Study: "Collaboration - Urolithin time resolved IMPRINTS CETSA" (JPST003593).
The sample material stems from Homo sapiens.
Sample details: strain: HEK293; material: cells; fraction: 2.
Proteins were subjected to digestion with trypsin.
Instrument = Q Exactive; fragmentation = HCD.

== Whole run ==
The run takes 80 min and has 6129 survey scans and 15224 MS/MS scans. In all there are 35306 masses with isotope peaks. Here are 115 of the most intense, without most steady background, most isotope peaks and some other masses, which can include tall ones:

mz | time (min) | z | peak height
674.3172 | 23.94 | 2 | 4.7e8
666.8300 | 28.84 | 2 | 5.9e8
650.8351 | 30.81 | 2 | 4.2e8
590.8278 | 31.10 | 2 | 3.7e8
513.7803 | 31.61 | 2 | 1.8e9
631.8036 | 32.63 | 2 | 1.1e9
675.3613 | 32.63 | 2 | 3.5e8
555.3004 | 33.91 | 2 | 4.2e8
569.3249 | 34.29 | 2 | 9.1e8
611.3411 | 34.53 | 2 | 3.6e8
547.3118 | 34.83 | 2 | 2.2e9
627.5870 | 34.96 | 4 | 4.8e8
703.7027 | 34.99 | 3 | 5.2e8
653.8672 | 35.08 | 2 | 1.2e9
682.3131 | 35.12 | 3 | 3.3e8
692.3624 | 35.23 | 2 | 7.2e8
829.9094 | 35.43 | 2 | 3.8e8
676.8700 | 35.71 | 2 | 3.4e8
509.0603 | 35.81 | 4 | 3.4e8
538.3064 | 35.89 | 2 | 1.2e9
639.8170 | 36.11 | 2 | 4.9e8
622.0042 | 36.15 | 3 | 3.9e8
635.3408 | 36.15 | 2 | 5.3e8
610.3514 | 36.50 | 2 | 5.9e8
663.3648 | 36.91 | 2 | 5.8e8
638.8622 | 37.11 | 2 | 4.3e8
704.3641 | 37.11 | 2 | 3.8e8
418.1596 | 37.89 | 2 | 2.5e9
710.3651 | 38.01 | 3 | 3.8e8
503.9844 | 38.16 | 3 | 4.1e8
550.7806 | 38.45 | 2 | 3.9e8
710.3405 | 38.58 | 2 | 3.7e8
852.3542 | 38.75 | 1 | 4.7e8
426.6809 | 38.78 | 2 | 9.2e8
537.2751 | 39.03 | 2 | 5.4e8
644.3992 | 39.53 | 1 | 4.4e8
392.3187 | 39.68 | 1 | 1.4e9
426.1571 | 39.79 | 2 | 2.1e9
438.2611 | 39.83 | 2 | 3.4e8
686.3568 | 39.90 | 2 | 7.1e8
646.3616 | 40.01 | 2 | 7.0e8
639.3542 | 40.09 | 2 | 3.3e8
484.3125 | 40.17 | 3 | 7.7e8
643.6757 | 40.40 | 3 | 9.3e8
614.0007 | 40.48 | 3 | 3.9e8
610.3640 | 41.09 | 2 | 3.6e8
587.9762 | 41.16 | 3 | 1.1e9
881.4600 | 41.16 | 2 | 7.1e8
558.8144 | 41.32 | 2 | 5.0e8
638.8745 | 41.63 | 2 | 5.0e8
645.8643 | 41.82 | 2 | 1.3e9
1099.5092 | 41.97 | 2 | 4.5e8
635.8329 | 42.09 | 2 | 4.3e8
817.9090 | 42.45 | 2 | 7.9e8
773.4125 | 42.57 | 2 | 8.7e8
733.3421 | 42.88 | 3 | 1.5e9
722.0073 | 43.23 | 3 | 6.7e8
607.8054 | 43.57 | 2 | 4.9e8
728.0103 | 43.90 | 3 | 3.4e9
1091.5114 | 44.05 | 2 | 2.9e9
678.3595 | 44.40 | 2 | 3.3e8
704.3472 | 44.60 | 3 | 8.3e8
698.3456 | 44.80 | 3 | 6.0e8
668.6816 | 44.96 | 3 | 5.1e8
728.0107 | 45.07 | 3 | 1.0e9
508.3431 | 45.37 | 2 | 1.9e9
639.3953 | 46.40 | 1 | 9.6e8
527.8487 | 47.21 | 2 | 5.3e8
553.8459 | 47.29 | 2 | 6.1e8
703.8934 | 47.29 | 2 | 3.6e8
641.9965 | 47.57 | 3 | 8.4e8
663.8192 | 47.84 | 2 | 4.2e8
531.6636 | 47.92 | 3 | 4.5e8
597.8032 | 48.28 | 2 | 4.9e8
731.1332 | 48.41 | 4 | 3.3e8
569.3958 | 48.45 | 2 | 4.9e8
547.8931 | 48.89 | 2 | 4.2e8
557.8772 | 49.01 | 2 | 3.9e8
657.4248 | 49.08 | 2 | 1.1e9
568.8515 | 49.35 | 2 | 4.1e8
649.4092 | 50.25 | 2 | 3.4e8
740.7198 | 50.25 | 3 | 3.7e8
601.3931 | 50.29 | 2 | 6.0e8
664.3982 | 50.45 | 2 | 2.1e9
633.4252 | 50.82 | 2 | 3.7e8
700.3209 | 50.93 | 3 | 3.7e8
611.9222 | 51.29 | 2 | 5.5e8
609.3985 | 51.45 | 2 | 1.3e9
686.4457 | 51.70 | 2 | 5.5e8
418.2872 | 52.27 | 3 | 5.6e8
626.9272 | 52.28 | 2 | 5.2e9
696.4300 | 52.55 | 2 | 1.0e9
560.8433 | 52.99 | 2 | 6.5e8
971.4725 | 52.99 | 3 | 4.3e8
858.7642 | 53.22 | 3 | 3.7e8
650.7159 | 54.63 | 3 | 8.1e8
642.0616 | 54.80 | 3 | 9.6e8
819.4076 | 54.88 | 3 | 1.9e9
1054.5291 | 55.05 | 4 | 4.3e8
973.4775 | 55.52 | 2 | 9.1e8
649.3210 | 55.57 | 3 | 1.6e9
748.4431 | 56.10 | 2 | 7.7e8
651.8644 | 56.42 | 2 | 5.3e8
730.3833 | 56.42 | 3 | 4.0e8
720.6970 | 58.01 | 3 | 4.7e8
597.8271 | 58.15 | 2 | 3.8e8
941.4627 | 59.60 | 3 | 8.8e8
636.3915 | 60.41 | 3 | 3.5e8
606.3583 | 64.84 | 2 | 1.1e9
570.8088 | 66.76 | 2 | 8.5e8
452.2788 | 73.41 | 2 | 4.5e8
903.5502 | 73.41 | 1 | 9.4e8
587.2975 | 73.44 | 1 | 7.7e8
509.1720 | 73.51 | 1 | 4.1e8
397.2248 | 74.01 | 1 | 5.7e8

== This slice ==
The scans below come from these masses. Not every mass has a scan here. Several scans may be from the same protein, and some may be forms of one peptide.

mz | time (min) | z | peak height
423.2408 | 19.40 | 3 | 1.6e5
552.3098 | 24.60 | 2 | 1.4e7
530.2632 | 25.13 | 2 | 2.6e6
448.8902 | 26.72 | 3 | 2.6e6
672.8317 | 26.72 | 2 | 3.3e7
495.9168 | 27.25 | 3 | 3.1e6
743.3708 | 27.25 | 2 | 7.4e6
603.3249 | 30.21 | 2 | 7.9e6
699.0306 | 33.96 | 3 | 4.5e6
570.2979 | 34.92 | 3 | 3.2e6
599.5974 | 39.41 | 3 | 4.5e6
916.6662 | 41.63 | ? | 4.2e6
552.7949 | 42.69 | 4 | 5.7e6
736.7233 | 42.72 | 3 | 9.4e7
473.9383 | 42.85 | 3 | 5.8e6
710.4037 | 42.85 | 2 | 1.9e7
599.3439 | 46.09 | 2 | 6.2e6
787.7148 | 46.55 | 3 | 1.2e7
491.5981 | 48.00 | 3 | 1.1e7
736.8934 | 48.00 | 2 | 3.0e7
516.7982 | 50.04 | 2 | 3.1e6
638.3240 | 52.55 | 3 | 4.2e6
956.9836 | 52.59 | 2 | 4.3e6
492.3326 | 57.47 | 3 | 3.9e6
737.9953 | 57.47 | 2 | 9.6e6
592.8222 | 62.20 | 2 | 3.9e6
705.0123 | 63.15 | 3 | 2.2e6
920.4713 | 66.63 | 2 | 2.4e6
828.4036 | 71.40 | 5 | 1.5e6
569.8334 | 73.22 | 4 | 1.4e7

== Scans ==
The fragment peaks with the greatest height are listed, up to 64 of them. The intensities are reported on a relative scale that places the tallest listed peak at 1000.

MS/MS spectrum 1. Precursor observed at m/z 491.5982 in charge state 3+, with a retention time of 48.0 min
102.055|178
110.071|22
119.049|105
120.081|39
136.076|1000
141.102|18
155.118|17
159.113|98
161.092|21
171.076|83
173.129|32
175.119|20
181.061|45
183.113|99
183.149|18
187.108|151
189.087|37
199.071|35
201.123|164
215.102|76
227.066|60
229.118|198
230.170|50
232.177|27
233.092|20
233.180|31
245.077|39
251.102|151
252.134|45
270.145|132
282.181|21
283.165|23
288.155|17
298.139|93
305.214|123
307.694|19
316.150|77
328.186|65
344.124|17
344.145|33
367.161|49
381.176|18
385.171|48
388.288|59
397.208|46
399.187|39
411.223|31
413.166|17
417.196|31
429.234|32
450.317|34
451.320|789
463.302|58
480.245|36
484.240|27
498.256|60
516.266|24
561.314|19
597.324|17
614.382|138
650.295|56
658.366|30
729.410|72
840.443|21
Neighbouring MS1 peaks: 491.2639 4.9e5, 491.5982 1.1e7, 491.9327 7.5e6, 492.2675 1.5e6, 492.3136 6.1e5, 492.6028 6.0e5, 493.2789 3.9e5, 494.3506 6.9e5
Hits:
1) LDVTSVEDYK(tmtpro) [0.99]
From: T-complex protein 1 subunit epsilon (CCT5, P48643)
Marked peaks:
* 102.055 = immonium E
* 136.076 = immonium Y
* 159.113 = internal SV-28
* 161.092 = internal TS-28
* 171.076 = internal TS-18
* 187.108 = internal SV
* 189.087 = internal TS
* 201.123 = a2
* 215.102 = internal DV
* 227.066 = internal ED-18
* 229.118 = b2
* 245.077 = internal ED
* 270.145 = internal VTS-18
* 288.155 = internal VTS
* 298.139 = internal DVT-18
* 305.214 = tag ion
* 307.694 = y2^2+
* 316.150 = internal DVT
* 328.186 = b3
* 344.145 = internal VED
* 411.223 = b4-18
* 417.196 = internal TSVE
* 429.234 = b4
* 451.320 = y1
* 498.256 = b5-18
* 516.266 = b5
* 597.324 = b6-18
* 614.382 = y2
* 729.410 = y3
* 840.443 = y4-18

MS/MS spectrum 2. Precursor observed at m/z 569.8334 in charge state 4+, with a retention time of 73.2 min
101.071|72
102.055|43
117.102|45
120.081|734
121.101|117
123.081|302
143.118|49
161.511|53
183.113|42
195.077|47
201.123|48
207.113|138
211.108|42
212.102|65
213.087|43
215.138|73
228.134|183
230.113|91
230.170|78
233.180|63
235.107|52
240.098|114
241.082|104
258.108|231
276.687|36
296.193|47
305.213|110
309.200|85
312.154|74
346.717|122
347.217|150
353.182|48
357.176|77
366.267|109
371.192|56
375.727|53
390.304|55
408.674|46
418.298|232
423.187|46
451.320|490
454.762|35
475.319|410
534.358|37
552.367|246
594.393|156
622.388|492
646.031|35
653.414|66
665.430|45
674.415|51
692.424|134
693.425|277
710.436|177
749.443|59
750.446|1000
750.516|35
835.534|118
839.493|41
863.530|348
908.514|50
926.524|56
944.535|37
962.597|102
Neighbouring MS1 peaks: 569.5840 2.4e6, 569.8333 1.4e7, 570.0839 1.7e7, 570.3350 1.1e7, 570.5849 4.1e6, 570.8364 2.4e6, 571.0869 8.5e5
Hits:
1) (tmtpro)-LGFAGLVQEISFGTTK(tmtpro) [0.99]
From: T-complex protein 1 subunit epsilon (CCT5, P48643)
Marked peaks:
* 101.071 = immonium Q
* 102.055 = immonium E
* 120.081 = immonium F
* 183.113 = internal IS-18
* 201.123 = internal IS
* 207.113 = internal SF-28
* 228.134 = internal VQ
* 230.113 = internal QE-28
* 235.107 = internal SF
* 240.098 = internal QE-18
* 258.108 = internal QE
* 276.687 = y2^2+
* 305.213 = tag ion
* 346.717 = y4-18^2+
* 353.182 = internal QEI-18
* 357.176 = internal VQE
* 371.192 = internal QEI
* 390.304 = a1
* 418.298 = b1
* 451.320 = y1
* 475.319 = b2
* 534.358 = y2-18
* 552.367 = y2
* 594.393 = a3
* 622.388 = b3
* 653.414 = y3
* 665.430 = a4
* 692.424 = y4-18
* 693.425 = b4
* 710.436 = y4
* 750.446 = b5
* 835.534 = a6
* 839.493 = y5-18
* 863.530 = b6
* 926.524 = y6-18
* 944.535 = y6
* 962.597 = b7

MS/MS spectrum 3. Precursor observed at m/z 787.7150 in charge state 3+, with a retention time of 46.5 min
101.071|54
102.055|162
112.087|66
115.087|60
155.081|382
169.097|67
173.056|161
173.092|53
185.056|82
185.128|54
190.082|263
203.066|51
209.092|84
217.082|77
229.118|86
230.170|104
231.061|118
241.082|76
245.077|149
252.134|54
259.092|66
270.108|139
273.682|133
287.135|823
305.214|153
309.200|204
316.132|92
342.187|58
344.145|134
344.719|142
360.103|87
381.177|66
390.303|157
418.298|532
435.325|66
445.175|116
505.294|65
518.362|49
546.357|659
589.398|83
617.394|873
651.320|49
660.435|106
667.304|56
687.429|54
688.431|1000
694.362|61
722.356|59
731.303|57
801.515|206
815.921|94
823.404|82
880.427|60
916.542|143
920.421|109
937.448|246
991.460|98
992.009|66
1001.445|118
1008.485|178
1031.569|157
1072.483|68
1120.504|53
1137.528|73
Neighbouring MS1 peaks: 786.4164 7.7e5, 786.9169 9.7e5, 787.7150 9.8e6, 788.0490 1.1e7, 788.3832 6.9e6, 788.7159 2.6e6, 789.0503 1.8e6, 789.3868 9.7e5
Hits:
1) (tmtpro)-LQAALDDEEAGGRPAM(ox)EPGN [0.99]
From: Heterogeneous nuclear ribonucleoprotein U (HNRNPU, Q00839)
Marked peaks:
* 101.071 = immonium Q
* 102.055 = immonium E
* 112.087 = immonium R-17
* 155.081 = internal PG
* 169.097 = internal PA
* 173.056 = y2-17
* 185.128 = internal AL
* 190.082 = y2
* 203.066 = internal DD-28
* 217.082 = internal DE-28
* 229.118 = internal LD
* 231.061 = internal DD
* 241.082 = internal EE-18
* 245.077 = internal DE
* 259.092 = internal EE
* 270.108 = y3-17
* 287.135 = y3
* 305.214 = tag ion
* 316.132 = internal PAM(ox)
* 342.187 = internal AGGR
* 344.145 = internal LDD
* 360.103 = internal DDE
* 390.303 = a1
* 418.298 = b1
* 445.175 = internal PAM(ox)E
* 518.362 = a2
* 546.357 = b2
* 589.398 = a3
* 617.394 = b3
* 660.435 = a4
* 667.304 = y7-64
* 688.431 = b4
* 731.303 = y7
* 801.515 = b5
* 815.921 = b13^2+
* 823.404 = y8-64
* 880.427 = y9-64
* 916.542 = b6
* 937.448 = y10-64
* 1001.445 = y10
* 1008.485 = y11-64
* 1031.569 = b7
* 1072.483 = y11
* 1137.528 = y12-64

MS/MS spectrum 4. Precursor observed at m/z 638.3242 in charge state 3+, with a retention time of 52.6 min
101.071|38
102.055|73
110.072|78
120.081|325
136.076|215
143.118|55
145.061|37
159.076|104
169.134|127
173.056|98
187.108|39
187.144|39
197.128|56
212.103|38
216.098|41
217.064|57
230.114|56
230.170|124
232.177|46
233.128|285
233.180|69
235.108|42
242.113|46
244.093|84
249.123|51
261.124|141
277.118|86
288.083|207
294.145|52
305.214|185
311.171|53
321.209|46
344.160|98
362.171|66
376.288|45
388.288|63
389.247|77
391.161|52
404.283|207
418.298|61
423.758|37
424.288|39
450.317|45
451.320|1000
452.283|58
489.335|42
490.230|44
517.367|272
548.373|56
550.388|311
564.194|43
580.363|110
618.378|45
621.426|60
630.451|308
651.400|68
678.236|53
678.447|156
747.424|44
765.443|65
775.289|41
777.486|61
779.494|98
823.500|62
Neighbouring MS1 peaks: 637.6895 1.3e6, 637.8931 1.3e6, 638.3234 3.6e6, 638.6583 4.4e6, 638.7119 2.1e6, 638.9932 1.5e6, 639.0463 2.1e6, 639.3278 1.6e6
Hits:
1) DGDFENPVPYTGAVK(tmtpro) [0.99]
From: Endoplasmic reticulum resident protein 29 (ERP29, P30040)
Marked peaks:
* 102.055 = immonium E
* 120.081 = immonium F
* 136.076 = immonium Y
* 145.061 = a2
* 173.056 = b2
* 212.103 = internal TGA-18
* 230.114 = internal TGA
* 288.083 = b3
* 305.214 = tag ion
* 311.171 = internal NPV
* 344.160 = internal PYT-18
* 362.171 = internal PYT
* 391.161 = internal FEN
* 451.320 = y1
* 490.230 = internal PYTGA
* 550.388 = y2
* 564.194 = b5
* 621.426 = y3
* 678.236 = b6
* 678.447 = y4
* 775.289 = b7
* 779.494 = y5

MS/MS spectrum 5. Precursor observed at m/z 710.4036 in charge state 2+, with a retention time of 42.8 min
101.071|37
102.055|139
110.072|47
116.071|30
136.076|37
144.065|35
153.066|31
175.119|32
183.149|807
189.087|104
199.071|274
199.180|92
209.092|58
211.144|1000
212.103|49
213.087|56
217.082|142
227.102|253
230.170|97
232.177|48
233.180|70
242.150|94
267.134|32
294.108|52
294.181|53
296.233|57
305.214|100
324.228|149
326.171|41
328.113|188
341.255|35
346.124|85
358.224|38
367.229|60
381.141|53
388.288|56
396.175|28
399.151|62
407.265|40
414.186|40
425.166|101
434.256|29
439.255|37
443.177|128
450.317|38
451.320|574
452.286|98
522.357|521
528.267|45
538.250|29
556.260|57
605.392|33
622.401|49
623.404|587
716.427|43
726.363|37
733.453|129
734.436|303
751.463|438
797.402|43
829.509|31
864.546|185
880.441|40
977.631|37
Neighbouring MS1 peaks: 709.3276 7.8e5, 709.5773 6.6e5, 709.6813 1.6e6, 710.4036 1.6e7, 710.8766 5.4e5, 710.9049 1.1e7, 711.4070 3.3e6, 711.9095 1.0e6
Hits:
1) DTEPLIQTAK(tmtpro) [0.99]
From: T-complex protein 1 subunit epsilon (CCT5, P48643)
Marked peaks:
* 101.071 = immonium Q
* 102.055 = immonium E
* 183.149 = internal PL-28
* 189.087 = a2
* 199.071 = b2-18
* 209.092 = internal EP-18
* 211.144 = internal PL
* 217.082 = b2
* 227.102 = internal EP
* 242.150 = internal IQ
* 305.214 = tag ion
* 324.228 = internal PLI
* 328.113 = b3-18
* 346.124 = b3
* 425.166 = b4-18
* 443.177 = b4
* 451.320 = y1
* 452.286 = internal PLIQ
* 522.357 = y2
* 528.267 = a5
* 538.250 = b5-18
* 556.260 = b5
* 605.392 = y3-18
* 623.404 = y3
* 733.453 = y4-18
* 734.436 = y4-17
* 751.463 = y4
* 797.402 = b7
* 864.546 = y5
* 880.441 = b8-18
* 977.631 = y6

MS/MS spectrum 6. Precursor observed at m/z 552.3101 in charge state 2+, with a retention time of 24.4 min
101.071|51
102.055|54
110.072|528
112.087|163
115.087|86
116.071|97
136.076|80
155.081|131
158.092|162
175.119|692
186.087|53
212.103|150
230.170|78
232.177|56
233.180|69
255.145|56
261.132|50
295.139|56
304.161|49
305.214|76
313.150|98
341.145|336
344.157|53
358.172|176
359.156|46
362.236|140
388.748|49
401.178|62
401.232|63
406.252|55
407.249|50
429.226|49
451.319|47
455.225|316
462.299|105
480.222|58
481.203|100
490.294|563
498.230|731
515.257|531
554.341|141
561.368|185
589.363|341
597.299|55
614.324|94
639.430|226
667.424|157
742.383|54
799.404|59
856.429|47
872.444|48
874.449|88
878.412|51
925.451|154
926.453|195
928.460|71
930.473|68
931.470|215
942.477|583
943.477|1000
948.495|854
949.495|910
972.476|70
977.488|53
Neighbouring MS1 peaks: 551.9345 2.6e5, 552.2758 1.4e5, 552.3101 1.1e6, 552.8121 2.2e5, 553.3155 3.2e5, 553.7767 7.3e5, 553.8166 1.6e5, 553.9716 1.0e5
Hits:
1) (tmtpro)-GQVPGGER [0.95]
From: Mapk-regulated corepressor-interacting protein 1 (MCRIP1, C9JLW8)
Marked peaks:
* 101.071 = immonium Q
* 102.055 = immonium E
* 112.087 = immonium R-17
* 158.092 = y1-17
* 175.119 = y1
* 212.103 = internal PGG
* 304.161 = y2
* 305.214 = tag ion
* 341.145 = internal PGGE
* 344.157 = y3-17
* 362.236 = b1
* 401.178 = y4-17
* 462.299 = a2
* 490.294 = b2
* 498.230 = y5-17
* 515.257 = y5
* 561.368 = a3
* 589.363 = b3
* 597.299 = y6-17
* 614.324 = y6
* 742.383 = y7

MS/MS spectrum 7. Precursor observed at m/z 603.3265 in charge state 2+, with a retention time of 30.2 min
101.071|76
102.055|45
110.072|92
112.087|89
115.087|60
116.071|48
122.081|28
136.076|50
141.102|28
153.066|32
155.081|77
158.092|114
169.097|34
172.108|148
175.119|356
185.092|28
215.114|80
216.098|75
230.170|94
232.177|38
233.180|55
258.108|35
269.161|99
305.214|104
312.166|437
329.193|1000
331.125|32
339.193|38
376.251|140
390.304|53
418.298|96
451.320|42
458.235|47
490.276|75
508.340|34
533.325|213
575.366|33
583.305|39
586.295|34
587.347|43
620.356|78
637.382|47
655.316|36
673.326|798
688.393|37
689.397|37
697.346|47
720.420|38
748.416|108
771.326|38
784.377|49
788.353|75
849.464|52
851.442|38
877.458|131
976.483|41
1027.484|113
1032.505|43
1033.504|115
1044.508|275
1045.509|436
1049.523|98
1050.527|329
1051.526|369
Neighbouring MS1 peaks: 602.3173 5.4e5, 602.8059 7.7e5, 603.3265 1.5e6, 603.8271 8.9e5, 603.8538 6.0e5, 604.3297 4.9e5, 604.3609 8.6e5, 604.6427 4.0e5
Hits:
1) (tmtpro)-LDSQEPGR [0.99]
From: Uncharacterized protein CXorf38 (CXorf38, Q8TB03)
Marked peaks:
* 101.071 = immonium Q
* 102.055 = immonium E
* 112.087 = immonium R-17
* 155.081 = internal PG
* 158.092 = y1-17
* 175.119 = y1
* 215.114 = y2-17
* 216.098 = internal SQ
* 258.108 = internal QE
* 305.214 = tag ion
* 312.166 = y3-17
* 329.193 = y3
* 331.125 = internal DSQ
* 390.304 = a1
* 418.298 = b1
* 458.235 = y4
* 533.325 = b2
* 586.295 = y5
* 620.356 = b3
* 655.316 = y6-18
* 673.326 = y6
* 720.420 = a4
* 748.416 = b4
* 771.326 = y7-17
* 788.353 = y7
* 849.464 = a5
* 877.458 = b5

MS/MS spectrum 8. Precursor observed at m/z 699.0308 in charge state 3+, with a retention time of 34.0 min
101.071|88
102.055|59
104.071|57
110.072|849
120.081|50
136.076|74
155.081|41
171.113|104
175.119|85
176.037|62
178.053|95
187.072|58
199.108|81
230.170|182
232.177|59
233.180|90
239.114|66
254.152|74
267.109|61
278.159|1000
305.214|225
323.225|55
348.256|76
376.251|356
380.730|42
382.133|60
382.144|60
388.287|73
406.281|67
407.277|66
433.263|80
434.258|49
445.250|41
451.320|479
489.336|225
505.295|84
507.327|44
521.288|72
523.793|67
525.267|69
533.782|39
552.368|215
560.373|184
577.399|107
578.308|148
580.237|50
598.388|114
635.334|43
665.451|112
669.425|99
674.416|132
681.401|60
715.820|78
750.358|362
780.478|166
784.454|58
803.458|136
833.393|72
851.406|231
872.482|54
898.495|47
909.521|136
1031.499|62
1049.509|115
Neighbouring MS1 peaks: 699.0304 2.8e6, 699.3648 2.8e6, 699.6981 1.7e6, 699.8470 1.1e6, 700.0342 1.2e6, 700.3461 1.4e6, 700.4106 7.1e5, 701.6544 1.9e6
Hits:
1) (tmtpro)-ASN(deam)GDTPTHEDLTK(tmtpro) [0.98]
From: Protein 4.1 (EPB41, P11171)
Marked peaks:
* 102.055 = immonium E
* 110.072 = immonium H
* 171.113 = internal TP-28
* 199.108 = internal TP
* 239.114 = internal TH
* 267.109 = internal HE
* 305.214 = tag ion
* 348.256 = a1
* 376.251 = b1
* 382.133 = internal HED
* 451.320 = y1
* 523.793 = y6^2+
* 552.368 = y2
* 578.308 = b3
* 580.237 = internal PTHED
* 635.334 = b4
* 665.451 = y3
* 715.820 = b11^2+
* 750.358 = b5
* 780.478 = y4
* 833.393 = b6-18
* 851.406 = b6
* 909.521 = y5
* 1031.499 = b8-18
* 1049.509 = b8

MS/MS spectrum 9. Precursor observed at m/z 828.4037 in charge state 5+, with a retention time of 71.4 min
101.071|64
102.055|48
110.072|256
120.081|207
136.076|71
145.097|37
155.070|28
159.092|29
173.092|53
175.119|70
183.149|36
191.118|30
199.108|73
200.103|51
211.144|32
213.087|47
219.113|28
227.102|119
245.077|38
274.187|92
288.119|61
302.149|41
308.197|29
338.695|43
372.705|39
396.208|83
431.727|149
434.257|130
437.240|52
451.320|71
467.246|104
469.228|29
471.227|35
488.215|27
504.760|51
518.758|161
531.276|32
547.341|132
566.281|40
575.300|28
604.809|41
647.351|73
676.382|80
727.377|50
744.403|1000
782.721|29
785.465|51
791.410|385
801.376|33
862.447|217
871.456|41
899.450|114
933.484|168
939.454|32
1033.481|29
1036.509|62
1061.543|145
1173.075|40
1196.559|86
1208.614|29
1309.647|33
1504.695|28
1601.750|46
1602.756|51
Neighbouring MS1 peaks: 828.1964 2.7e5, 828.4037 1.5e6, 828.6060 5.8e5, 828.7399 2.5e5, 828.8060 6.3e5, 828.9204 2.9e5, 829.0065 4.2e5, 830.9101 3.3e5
Hits:
1) (tmtpro)-EIEDAAQFATADPEPPLEELGYHIYSSDPPFEVR selected as M+1 [0.90]
From: Pyruvate dehydrogenase E1 component subunit alpha, somatic form, mitochondrial (PDHA1, P08559)
Marked peaks:
* 101.071 = immonium Q
* 102.055 = immonium E
* 110.072 = immonium H
* 120.081 = immonium F
* 136.076 = immonium Y
* 145.097 = internal AT-28
* 173.092 = internal AT
* 175.119 = y1
* 183.149 = internal PL-28
* 191.118 = internal FA-28
* 199.108 = internal PE-28
* 200.103 = internal AQ
* 211.144 = internal PL
* 213.087 = internal DP
* 219.113 = internal FA
* 227.102 = internal PE
* 245.077 = internal ED
* 274.187 = y2
* 288.119 = internal TAD
* 308.197 = internal PPL
* 372.705 = y6^2+
* 434.257 = b1
* 437.240 = internal EPPL
* 469.228 = internal PLEE
* 471.227 = internal PPFE
* 547.341 = b2
* 566.281 = internal PPLEE
* 647.351 = y5
* 676.382 = b3
* 727.377 = y6-17
* 744.403 = y6
* 791.410 = b4
* 862.447 = b5
* 933.484 = b6
* 1061.543 = b7
* 1173.075 = y20^2+
* 1196.559 = y10
* 1208.614 = b8
* 1309.647 = y11
* 1602.756 = y28^2+

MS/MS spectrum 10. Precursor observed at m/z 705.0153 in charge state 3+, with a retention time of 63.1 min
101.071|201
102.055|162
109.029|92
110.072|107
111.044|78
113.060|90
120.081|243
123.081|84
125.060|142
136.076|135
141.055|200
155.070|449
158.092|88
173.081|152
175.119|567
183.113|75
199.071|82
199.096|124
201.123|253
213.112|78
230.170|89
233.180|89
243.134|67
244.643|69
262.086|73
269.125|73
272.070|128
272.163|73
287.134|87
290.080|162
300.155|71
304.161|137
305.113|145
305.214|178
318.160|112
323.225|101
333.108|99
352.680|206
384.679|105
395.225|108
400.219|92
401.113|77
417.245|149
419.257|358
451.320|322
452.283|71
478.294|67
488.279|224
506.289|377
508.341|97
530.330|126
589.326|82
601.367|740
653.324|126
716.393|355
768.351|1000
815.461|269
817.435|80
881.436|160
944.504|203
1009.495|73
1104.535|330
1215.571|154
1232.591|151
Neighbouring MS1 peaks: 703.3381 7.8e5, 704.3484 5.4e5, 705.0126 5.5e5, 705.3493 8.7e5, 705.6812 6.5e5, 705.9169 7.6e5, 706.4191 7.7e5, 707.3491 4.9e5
Hits:
1) (tmtpro)-NSM(ox)DIQC(cam)EVDALLER [0.99]
From: Kinesin-like protein KIF23 (KIF23, Q02241)
Marked peaks:
* 101.071 = immonium Q
* 102.055 = immonium E
* 158.092 = y1-17
* 175.119 = y1
* 243.134 = internal LE
* 262.086 = internal C(cam)E-28
* 272.070 = internal C(cam)E-18
* 287.134 = y2-17
* 290.080 = internal C(cam)E
* 300.155 = internal DAL
* 304.161 = y2
* 305.214 = tag ion
* 400.219 = y3-17
* 417.245 = y3
* 419.257 = b1
* 478.294 = a2
* 488.279 = b2-18
* 506.289 = b2
* 530.330 = y4
* 589.326 = b3-64
* 601.367 = y5
* 653.324 = b3
* 716.393 = y6
* 768.351 = b4
* 815.461 = y7
* 817.435 = b5-64
* 881.436 = b5
* 944.504 = y8
* 1009.495 = b6
* 1104.535 = y9
* 1215.571 = y10-17
* 1232.591 = y10

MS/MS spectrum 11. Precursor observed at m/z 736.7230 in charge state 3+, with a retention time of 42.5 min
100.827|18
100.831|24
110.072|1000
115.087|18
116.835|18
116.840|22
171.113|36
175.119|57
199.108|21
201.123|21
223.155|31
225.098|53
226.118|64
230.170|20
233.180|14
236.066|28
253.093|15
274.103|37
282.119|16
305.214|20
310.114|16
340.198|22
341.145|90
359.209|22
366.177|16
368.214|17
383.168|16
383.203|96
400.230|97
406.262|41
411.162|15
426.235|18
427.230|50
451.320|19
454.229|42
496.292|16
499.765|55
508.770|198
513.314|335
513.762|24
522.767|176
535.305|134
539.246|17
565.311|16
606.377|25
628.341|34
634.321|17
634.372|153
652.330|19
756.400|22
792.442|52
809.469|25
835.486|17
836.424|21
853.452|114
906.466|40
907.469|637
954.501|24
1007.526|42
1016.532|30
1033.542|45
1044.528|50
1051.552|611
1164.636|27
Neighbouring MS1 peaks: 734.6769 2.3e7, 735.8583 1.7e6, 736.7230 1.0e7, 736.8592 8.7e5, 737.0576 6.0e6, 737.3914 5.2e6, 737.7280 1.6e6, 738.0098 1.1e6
Hits:
1) (tmtpro)-TEVTGDHIPTPQDLPQR [0.99]
From: cAMP-regulated phosphoprotein 19 (ARPP19, P56211)
Marked peaks:
* 110.072 = immonium H
* 171.113 = internal PT-28
* 175.119 = y1
* 199.108 = internal PT
* 201.123 = internal VT
* 225.098 = internal DH-28
* 226.118 = internal PQ
* 253.093 = internal DH
* 274.103 = internal TGD
* 305.214 = tag ion
* 310.114 = internal GDH
* 341.145 = internal PQD
* 366.177 = internal DHI
* 383.203 = y3-17
* 400.230 = y3
* 406.262 = b1
* 411.162 = internal TGDH
* 427.230 = y7^2+
* 454.229 = internal PQDL
* 496.292 = y4-17
* 513.314 = y4
* 513.762 = b7-18^2+
* 522.767 = b7^2+
* 535.305 = b2
* 539.246 = internal PTPQD
* 606.377 = a3
* 628.341 = y5
* 634.372 = b3
* 652.330 = internal PTPQDL
* 756.400 = y6
* 792.442 = b5
* 836.424 = y7-17
* 853.452 = y7
* 907.469 = b6
* 954.501 = y8
* 1016.532 = a7
* 1033.542 = y9-18
* 1044.528 = b7
* 1051.552 = y9
* 1164.636 = y10

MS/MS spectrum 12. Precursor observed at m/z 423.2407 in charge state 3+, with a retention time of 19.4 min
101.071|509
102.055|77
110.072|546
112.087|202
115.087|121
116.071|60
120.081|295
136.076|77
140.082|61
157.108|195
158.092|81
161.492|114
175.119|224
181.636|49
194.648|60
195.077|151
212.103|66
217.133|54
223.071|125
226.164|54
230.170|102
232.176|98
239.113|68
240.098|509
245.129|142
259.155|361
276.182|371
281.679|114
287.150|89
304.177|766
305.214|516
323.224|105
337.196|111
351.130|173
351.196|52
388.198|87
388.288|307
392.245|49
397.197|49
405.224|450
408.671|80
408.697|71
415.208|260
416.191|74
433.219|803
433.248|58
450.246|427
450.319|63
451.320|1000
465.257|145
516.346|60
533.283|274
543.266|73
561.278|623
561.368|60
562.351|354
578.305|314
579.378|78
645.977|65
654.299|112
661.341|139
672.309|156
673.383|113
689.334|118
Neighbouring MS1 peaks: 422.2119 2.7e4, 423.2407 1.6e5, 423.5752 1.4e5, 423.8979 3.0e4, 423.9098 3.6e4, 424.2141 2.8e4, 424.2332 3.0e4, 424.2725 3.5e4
Hits:
1) RFEQQQK(tmtpro) [0.98]
From: Synergin gamma (SYNRG, Q9UMZ2)
Marked peaks:
* 101.071 = immonium Q
* 102.055 = immonium E
* 112.087 = immonium R-17
* 120.081 = immonium F
* 226.164 = y1^2+
* 276.182 = a2
* 281.679 = y2-17^2+
* 287.150 = b2-17
* 304.177 = b2
* 305.214 = tag ion
* 405.224 = a3
* 415.208 = b3-18
* 416.191 = b3-17
* 433.219 = b3
* 451.320 = y1
* 533.283 = a4
* 543.266 = b4-18
* 561.278 = b4
* 561.368 = y2-18
* 562.351 = y2-17
* 579.378 = y2
* 661.341 = a5
* 672.309 = b5-17
* 689.334 = b5

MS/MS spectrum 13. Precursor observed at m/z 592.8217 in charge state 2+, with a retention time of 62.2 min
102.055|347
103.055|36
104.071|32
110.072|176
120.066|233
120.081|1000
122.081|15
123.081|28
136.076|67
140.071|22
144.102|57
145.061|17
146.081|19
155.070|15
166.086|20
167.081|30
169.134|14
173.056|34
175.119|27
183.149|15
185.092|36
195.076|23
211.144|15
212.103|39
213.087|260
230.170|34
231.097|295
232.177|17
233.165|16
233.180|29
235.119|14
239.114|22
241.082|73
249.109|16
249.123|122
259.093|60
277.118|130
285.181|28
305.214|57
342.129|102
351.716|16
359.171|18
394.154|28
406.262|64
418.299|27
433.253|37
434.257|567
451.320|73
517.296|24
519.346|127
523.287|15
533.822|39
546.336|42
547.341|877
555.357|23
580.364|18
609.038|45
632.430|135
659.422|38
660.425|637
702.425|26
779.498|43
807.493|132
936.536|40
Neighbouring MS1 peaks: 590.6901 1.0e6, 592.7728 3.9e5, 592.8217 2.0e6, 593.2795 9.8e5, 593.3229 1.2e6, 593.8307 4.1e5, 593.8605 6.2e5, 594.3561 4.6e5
Hits:
1) (tmtpro)-ELIFEET [0.95]
From: Mitogen-activated protein kinase 1 (MAPK1, P28482)
Marked peaks:
* 102.055 = y1-18
* 120.066 = y1
* 120.081 = immonium F
* 231.097 = y2-18
* 241.082 = internal EE-18
* 249.109 = y2
* 249.123 = internal FE-28
* 259.093 = internal EE
* 277.118 = internal FE
* 305.214 = tag ion
* 406.262 = a1
* 434.257 = b1
* 519.346 = a2
* 547.341 = b2
* 632.430 = a3
* 660.425 = b3
* 779.498 = a4
* 807.493 = b4
* 936.536 = b5

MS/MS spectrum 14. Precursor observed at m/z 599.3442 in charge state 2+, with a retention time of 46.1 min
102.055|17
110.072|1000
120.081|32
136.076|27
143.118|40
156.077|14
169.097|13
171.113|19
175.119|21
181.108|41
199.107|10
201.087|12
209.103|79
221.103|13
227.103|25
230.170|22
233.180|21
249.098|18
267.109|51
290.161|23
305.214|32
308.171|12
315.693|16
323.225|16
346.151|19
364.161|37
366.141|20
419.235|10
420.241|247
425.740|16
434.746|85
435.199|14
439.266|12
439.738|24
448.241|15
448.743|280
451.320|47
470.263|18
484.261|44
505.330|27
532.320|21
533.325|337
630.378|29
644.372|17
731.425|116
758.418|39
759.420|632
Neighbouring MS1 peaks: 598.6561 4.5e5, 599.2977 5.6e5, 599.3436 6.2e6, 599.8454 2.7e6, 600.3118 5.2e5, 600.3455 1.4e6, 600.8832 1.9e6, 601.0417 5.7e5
Hits:
1) (tmtpro)-DLPEHAVL [0.95]
From: Heterogeneous nuclear ribonucleoprotein U (HNRNPU, Q00839)
Marked peaks:
* 102.055 = immonium E
* 110.072 = immonium H
* 143.118 = internal AV-28
* 171.113 = internal AV
* 181.108 = internal HA-28
* 199.107 = internal PE-28
* 209.103 = internal HA
* 227.103 = internal PE
* 249.098 = internal EH-18
* 267.109 = internal EH
* 305.214 = tag ion
* 308.171 = internal HAV
* 346.151 = internal PEH-18
* 364.161 = internal PEH
* 420.241 = b1
* 435.199 = internal PEHA
* 439.266 = y4
* 439.738 = b5-18^2+
* 448.743 = b5^2+
* 484.261 = b6^2+
* 505.330 = a2
* 533.325 = b2
* 630.378 = b3
* 731.425 = a4
* 759.420 = b4

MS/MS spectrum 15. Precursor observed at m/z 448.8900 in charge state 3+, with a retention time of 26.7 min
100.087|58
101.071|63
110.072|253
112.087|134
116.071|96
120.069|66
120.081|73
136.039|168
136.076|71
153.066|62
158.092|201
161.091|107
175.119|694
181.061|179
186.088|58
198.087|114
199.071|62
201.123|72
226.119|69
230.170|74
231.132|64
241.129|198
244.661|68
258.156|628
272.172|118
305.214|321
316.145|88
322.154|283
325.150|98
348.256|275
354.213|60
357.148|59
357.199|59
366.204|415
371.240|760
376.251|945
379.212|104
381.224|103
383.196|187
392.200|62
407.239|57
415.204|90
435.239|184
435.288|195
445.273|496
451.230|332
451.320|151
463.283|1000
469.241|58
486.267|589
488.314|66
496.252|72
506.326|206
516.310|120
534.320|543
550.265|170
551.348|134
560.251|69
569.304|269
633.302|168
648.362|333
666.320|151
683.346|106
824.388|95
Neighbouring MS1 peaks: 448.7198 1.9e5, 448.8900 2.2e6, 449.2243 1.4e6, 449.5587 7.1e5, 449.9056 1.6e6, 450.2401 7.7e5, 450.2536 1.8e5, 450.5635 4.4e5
Hits:
1) (tmtpro)-ASANM(ox)DLM(ox)R [0.99]
From: Cytosol aminopeptidase (LAP3, P28838)
Marked peaks:
* 112.087 = immonium R-17
* 153.066 = y2-17^2+
* 158.092 = y1-17
* 175.119 = y1
* 186.088 = internal AN
* 258.156 = y2-64
* 305.214 = tag ion
* 322.154 = y2
* 348.256 = a1
* 371.240 = y3-64
* 376.251 = b1
* 435.239 = y3
* 435.288 = a2
* 445.273 = b2-18
* 463.283 = b2
* 486.267 = y4-64
* 506.326 = a3
* 516.310 = b3-18
* 534.320 = b3
* 550.265 = y4
* 633.302 = y5-64
* 648.362 = b4

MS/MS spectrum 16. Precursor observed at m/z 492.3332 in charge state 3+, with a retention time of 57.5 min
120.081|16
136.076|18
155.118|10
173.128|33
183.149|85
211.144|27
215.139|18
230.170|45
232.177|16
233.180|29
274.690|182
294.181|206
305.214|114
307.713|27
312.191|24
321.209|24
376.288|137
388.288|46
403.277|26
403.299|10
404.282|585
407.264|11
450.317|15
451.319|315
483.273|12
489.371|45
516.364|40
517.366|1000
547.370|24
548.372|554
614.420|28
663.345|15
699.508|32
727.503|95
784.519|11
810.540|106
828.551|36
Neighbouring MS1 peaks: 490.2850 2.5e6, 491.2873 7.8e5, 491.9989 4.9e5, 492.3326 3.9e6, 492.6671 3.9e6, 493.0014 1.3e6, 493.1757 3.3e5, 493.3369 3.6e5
Hits:
1) (tmtpro)-VLPITVPK(tmtpro) [0.99]
From: Targeting protein for Xklp2 (TPX2, Q9ULW0)
Marked peaks:
* 183.149 = internal LP-28
* 211.144 = internal LP
* 215.139 = internal IT
* 274.690 = y2^2+
* 294.181 = internal PIT-18
* 305.214 = tag ion
* 312.191 = internal PIT
* 376.288 = a1
* 404.282 = b1
* 451.319 = y1
* 489.371 = a2
* 517.366 = b2
* 548.372 = y2
* 614.420 = b3
* 699.508 = a4
* 727.503 = b4
* 810.540 = b5-18
* 828.551 = b5

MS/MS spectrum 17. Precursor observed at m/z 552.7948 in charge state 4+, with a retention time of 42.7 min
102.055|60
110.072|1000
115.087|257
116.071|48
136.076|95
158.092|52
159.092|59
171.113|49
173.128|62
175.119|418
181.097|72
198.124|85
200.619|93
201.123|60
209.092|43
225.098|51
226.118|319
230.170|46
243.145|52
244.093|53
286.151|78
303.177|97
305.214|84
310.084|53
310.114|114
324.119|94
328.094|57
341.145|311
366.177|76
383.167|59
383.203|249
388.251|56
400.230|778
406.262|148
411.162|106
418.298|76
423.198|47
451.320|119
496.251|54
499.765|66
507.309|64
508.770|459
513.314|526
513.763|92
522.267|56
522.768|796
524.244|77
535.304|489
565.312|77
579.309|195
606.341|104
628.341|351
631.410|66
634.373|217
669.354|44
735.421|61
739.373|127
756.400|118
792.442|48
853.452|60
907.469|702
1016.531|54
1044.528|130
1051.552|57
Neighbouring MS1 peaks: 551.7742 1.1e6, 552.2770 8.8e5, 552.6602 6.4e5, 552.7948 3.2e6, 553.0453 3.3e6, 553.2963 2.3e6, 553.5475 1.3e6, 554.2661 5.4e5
Same neutral mass as scan 11, in a different charge state and at about the same time. The peaks in common include scan 11's b7^2+, y1, y3, y4, y5, y6, y7 and y9.
Hits:
1) (tmtpro)-TEVTGDHIPTPQDLPQR [0.99]
From: cAMP-regulated phosphoprotein 19 (ARPP19, P56211)
Marked peaks:
* 102.055 = immonium E
* 110.072 = immonium H
* 158.092 = y1-17
* 173.128 = internal VT-28
* 175.119 = y1
* 198.124 = internal PQ-28
* 200.619 = y3^2+
* 201.123 = internal VT
* 226.118 = internal PQ
* 244.093 = internal QD
* 286.151 = y2-17
* 303.177 = y2
* 305.214 = tag ion
* 310.114 = internal GDH
* 341.145 = internal PQD
* 366.177 = internal DHI
* 383.203 = y3-17
* 400.230 = y3
* 406.262 = b1
* 411.162 = internal TGDH
* 423.198 = internal GDHI
* 507.309 = a2
* 513.314 = y4
* 513.763 = b7-18^2+
* 522.768 = b7^2+
* 535.304 = b2
* 579.309 = b8^2+
* 628.341 = y5
* 634.373 = b3
* 669.354 = b10-18^2+
* 735.421 = b4
* 739.373 = y6-17
* 756.400 = y6
* 792.442 = b5
* 853.452 = y7
* 907.469 = b6
* 1016.531 = a7
* 1044.528 = b7
* 1051.552 = y9

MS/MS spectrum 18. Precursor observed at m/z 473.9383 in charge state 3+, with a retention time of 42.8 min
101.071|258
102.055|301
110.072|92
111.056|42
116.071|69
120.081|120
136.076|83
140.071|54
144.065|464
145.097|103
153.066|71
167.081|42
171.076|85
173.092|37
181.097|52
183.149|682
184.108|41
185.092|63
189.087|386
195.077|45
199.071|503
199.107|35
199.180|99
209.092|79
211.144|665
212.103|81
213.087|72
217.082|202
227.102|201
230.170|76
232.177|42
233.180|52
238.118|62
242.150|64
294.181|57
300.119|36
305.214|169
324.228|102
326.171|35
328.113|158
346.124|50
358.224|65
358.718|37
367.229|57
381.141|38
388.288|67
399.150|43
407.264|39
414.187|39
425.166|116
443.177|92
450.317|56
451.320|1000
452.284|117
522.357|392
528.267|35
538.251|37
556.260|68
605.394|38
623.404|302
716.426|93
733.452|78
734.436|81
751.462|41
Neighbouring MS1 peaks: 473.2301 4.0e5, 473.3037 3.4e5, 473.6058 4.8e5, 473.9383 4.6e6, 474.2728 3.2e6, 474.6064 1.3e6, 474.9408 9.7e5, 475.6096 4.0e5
Same neutral mass as scan 5, at another charge and at about the same time. Shared peaks include that scan's b2, b3, b4, b5, y1, y2, y3 and y4.
Hits:
1) DTEPLIQTAK(tmtpro) [0.99]
From: T-complex protein 1 subunit epsilon (CCT5, P48643)
Marked peaks:
* 101.071 = immonium Q
* 102.055 = immonium E
* 145.097 = internal TA-28
* 173.092 = internal TA
* 183.149 = internal PL-28
* 189.087 = a2
* 199.071 = b2-18
* 199.107 = internal EP-28
* 209.092 = internal EP-18
* 211.144 = internal PL
* 217.082 = b2
* 227.102 = internal EP
* 242.150 = internal IQ
* 305.214 = tag ion
* 324.228 = internal PLI
* 328.113 = b3-18
* 346.124 = b3
* 367.229 = y4-18^2+
* 425.166 = b4-18
* 443.177 = b4
* 451.320 = y1
* 452.284 = internal PLIQ
* 522.357 = y2
* 528.267 = a5
* 538.251 = b5-18
* 556.260 = b5
* 605.394 = y3-18
* 623.404 = y3
* 733.452 = y4-18
* 734.436 = y4-17
* 751.462 = y4

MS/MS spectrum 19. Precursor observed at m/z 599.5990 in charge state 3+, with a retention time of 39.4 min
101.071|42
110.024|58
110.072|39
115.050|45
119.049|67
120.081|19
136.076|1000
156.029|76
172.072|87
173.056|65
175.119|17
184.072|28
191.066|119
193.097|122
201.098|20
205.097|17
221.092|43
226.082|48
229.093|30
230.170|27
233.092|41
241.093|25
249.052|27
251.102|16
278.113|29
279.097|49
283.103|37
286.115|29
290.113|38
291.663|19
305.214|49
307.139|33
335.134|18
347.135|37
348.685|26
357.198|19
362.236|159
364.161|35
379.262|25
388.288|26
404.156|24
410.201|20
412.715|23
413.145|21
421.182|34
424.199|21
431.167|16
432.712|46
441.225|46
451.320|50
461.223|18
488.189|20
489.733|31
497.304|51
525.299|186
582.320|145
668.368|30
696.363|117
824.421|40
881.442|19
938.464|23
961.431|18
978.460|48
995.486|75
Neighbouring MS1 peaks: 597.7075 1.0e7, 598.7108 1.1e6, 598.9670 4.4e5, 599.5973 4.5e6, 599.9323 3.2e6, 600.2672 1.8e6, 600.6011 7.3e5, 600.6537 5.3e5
Hits: unassigned

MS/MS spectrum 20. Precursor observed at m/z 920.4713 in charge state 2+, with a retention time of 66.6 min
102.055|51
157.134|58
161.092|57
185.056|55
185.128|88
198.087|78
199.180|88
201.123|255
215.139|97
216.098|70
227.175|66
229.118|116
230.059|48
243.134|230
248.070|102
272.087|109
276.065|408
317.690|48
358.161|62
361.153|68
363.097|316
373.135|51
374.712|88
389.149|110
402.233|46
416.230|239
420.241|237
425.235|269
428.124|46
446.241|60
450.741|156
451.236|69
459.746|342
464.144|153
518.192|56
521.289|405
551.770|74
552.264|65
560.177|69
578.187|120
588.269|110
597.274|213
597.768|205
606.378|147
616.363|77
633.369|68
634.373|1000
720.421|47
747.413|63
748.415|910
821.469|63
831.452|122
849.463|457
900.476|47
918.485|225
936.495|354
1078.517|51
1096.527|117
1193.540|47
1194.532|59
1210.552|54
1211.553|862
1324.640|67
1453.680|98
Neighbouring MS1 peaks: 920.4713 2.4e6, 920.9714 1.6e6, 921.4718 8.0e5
Hits:
1) (tmtpro)-DTINTSC(cam)DIELLAA [0.99]
From: Unconventional myosin-VI (MYO6, Q9UM54)
Marked peaks:
* 102.055 = immonium E
* 157.134 = internal LA-28
* 161.092 = y2
* 185.128 = internal LA
* 198.087 = internal NT-18
* 199.180 = internal LL-28
* 201.123 = internal DI-28
* 215.139 = internal TI
* 216.098 = internal NT
* 227.175 = internal LL
* 229.118 = internal DI
* 230.059 = internal SC(cam)-18
* 243.134 = internal IE
* 248.070 = internal SC(cam)
* 276.065 = internal C(cam)D
* 358.161 = internal DIE
* 363.097 = internal SC(cam)D
* 389.149 = internal C(cam)DI
* 420.241 = b1
* 464.144 = internal TSC(cam)D
* 518.192 = internal C(cam)DIE
* 521.289 = b2
* 606.378 = a3
* 616.363 = b3-18
* 634.373 = b3
* 720.421 = a4
* 748.415 = b4
* 821.469 = a5
* 831.452 = b5-18
* 849.463 = b5
* 918.485 = b6-18
* 936.495 = b6
* 1078.517 = b7-18
* 1096.527 = b7
* 1193.540 = b8-18
* 1194.532 = b8-17
* 1211.553 = b8
* 1324.640 = b9
* 1453.680 = b10

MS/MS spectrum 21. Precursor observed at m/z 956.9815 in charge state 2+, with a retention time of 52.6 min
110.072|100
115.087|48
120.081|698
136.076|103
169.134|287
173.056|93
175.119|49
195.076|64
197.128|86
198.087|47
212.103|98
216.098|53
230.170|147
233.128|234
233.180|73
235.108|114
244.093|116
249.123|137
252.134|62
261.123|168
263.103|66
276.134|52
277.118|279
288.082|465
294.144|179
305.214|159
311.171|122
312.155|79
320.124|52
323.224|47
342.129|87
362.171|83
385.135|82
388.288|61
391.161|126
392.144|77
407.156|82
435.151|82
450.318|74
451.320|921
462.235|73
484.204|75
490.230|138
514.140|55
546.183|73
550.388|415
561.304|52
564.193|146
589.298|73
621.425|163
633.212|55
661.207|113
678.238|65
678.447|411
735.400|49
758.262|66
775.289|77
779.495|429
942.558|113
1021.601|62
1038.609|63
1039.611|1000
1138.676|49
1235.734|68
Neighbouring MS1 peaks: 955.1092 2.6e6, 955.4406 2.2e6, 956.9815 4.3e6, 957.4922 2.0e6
The same neutral mass as scan 4, at another charge and at about the same time. The peaks in common include that scan's b5, b6, b7, y1, y2, y3, y4 and y5.
Hits:
1) DGDFENPVPYTGAVK(tmtpro) [0.99]
From: Endoplasmic reticulum resident protein 29 (ERP29, P30040)
Marked peaks:
* 120.081 = immonium F
* 136.076 = immonium Y
* 169.134 = internal PV-28
* 173.056 = b2
* 197.128 = internal PV
* 212.103 = internal NP
* 216.098 = internal EN-28
* 233.128 = internal PY-28
* 235.108 = internal DF-28
* 244.093 = internal EN
* 249.123 = internal FE-28
* 261.123 = internal PY
* 263.103 = internal DF
* 277.118 = internal FE
* 288.082 = b3
* 305.214 = tag ion
* 311.171 = internal NPV
* 320.124 = internal GDF
* 362.171 = internal PYT
* 391.161 = internal FEN
* 392.144 = internal DFE
* 407.156 = a4
* 435.151 = b4
* 451.320 = y1
* 490.230 = internal PYTGA
* 546.183 = b5-18
* 550.388 = y2
* 564.193 = b5
* 589.298 = internal PYTGAV
* 621.425 = y3
* 661.207 = b6-17
* 678.238 = b6
* 678.447 = y4
* 758.262 = b7-17
* 775.289 = b7
* 779.495 = y5
* 942.558 = y6
* 1021.601 = y7-18
* 1039.611 = y7
* 1138.676 = y8
* 1235.734 = y9

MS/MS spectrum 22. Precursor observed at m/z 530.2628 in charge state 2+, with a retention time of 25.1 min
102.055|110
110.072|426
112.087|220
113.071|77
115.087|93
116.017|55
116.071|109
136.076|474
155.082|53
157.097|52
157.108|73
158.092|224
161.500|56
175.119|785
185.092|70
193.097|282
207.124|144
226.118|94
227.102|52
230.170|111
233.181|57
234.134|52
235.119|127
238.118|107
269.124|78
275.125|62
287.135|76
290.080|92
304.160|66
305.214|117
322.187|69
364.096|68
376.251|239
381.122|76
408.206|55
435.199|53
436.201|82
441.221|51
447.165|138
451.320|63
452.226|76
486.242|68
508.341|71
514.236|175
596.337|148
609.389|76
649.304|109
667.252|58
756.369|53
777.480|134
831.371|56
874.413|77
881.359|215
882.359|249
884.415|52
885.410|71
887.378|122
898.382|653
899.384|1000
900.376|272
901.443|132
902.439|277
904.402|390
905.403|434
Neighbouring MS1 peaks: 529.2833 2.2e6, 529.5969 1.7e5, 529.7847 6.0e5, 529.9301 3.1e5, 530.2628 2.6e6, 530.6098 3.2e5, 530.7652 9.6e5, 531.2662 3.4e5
Hits: no reliable match

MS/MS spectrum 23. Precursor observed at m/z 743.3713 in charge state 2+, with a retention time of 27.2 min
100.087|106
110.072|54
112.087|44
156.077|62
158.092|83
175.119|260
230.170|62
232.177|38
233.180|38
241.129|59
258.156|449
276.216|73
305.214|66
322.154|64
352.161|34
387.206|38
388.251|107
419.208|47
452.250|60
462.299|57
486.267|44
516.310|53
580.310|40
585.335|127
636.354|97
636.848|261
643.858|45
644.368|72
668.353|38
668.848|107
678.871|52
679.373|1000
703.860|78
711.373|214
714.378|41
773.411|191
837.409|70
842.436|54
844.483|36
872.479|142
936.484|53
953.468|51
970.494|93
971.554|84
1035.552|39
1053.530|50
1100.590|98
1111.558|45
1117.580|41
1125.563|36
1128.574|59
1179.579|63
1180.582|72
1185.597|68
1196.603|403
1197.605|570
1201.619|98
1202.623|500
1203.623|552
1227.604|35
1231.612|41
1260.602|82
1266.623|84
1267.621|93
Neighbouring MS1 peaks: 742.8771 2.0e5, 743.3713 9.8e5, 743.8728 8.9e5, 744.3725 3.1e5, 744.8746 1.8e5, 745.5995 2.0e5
Hits:
1) (tmtpro)-M(ox)QQEVVEM(ox)R [0.90]
From: Targeting protein for Xklp2 (TPX2, Q9ULW0)
Marked peaks:
* 112.087 = immonium R-17
* 158.092 = y1-17
* 175.119 = y1
* 258.156 = y2-64
* 305.214 = tag ion
* 322.154 = y2
* 452.250 = b1
* 486.267 = y4-64
* 516.310 = b2-64
* 580.310 = b2
* 585.335 = y5-64
* 644.368 = b3-64
* 711.373 = prec-64^2+
* 714.378 = y6-64
* 773.411 = b4-64
* 837.409 = b4
* 842.436 = y7-64
* 872.479 = b5-64
* 936.484 = b5
* 970.494 = y8-64
* 971.554 = b6-64
* 1035.552 = b6
* 1100.590 = b7-64

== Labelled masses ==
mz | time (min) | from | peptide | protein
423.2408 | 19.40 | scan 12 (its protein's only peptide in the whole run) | RFEQQQK(tmtpro) | SYNRG (rests on one peptide)
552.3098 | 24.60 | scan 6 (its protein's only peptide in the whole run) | (tmtpro)-GQVPGGER | MCRIP1 (rests on one peptide)
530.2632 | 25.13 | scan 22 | not assigned | -
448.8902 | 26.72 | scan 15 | (tmtpro)-ASANM(ox)DLM(ox)R | LAP3
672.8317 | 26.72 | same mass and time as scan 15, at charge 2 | (tmtpro)-ASANM(ox)DLM(ox)R | LAP3
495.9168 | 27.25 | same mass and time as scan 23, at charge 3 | (tmtpro)-M(ox)QQEVVEM(ox)R | TPX2
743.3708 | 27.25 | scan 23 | (tmtpro)-M(ox)QQEVVEM(ox)R | TPX2
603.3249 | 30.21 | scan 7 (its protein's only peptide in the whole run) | (tmtpro)-LDSQEPGR | CXorf38 (rests on one peptide)
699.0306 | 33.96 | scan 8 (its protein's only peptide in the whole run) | (tmtpro)-ASN(deam)GDTPTHEDLTK(tmtpro) | EPB41 (rests on one peptide)
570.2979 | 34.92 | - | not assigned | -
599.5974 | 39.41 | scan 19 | not assigned | -
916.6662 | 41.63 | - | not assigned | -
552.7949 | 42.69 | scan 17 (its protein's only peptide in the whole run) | (tmtpro)-TEVTGDHIPTPQDLPQR | ARPP19 (rests on one peptide)
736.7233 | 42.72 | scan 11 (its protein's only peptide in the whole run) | (tmtpro)-TEVTGDHIPTPQDLPQR | ARPP19 (rests on one peptide)
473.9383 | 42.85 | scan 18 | DTEPLIQTAK(tmtpro) | CCT5
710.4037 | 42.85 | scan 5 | DTEPLIQTAK(tmtpro) | CCT5
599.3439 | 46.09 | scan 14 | (tmtpro)-DLPEHAVL | HNRNPU
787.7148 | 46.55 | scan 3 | (tmtpro)-LQAALDDEEAGGRPAM(ox)EPGN | HNRNPU
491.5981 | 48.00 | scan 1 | LDVTSVEDYK(tmtpro) | CCT5
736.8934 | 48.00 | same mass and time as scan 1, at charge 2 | LDVTSVEDYK(tmtpro) | CCT5
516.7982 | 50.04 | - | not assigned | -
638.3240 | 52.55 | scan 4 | DGDFENPVPYTGAVK(tmtpro) | ERP29
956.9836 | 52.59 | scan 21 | DGDFENPVPYTGAVK(tmtpro) | ERP29
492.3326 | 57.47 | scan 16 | (tmtpro)-VLPITVPK(tmtpro) | TPX2
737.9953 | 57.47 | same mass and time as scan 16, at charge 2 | (tmtpro)-VLPITVPK(tmtpro) | TPX2
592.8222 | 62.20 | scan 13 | (tmtpro)-ELIFEET | MAPK1
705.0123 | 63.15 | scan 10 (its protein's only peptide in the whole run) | (tmtpro)-NSM(ox)DIQC(cam)EVDALLER | KIF23 (rests on one peptide)
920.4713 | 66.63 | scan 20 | (tmtpro)-DTINTSC(cam)DIELLAA | MYO6
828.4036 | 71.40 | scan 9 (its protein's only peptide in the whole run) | (tmtpro)-EIEDAAQFATADPEPPLEELGYHIYSSDPPFEVR selected as M+1 | PDHA1 (rests on one peptide)
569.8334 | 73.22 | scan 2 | (tmtpro)-LGFAGLVQEISFGTTK(tmtpro) | CCT5

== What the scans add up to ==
- Scans 1, 2, 5 and 18: 3 peptides of T-complex protein 1 subunit epsilon (CCT5, P48643). These scans cover residues 161-170, 266-275 and 353-368 of its 541 residues.
- Scans 3 and 14: 2 peptides of Heterogeneous nuclear ribonucleoprotein U (HNRNPU, Q00839). These scans cover residues 38-57 and 627-634 of its 825 residues.
- Scans 16 and 23: 2 peptides of Targeting protein for Xklp2 (TPX2, Q9ULW0). These scans cover residues 221-229 and 478-485 of its 747 residues.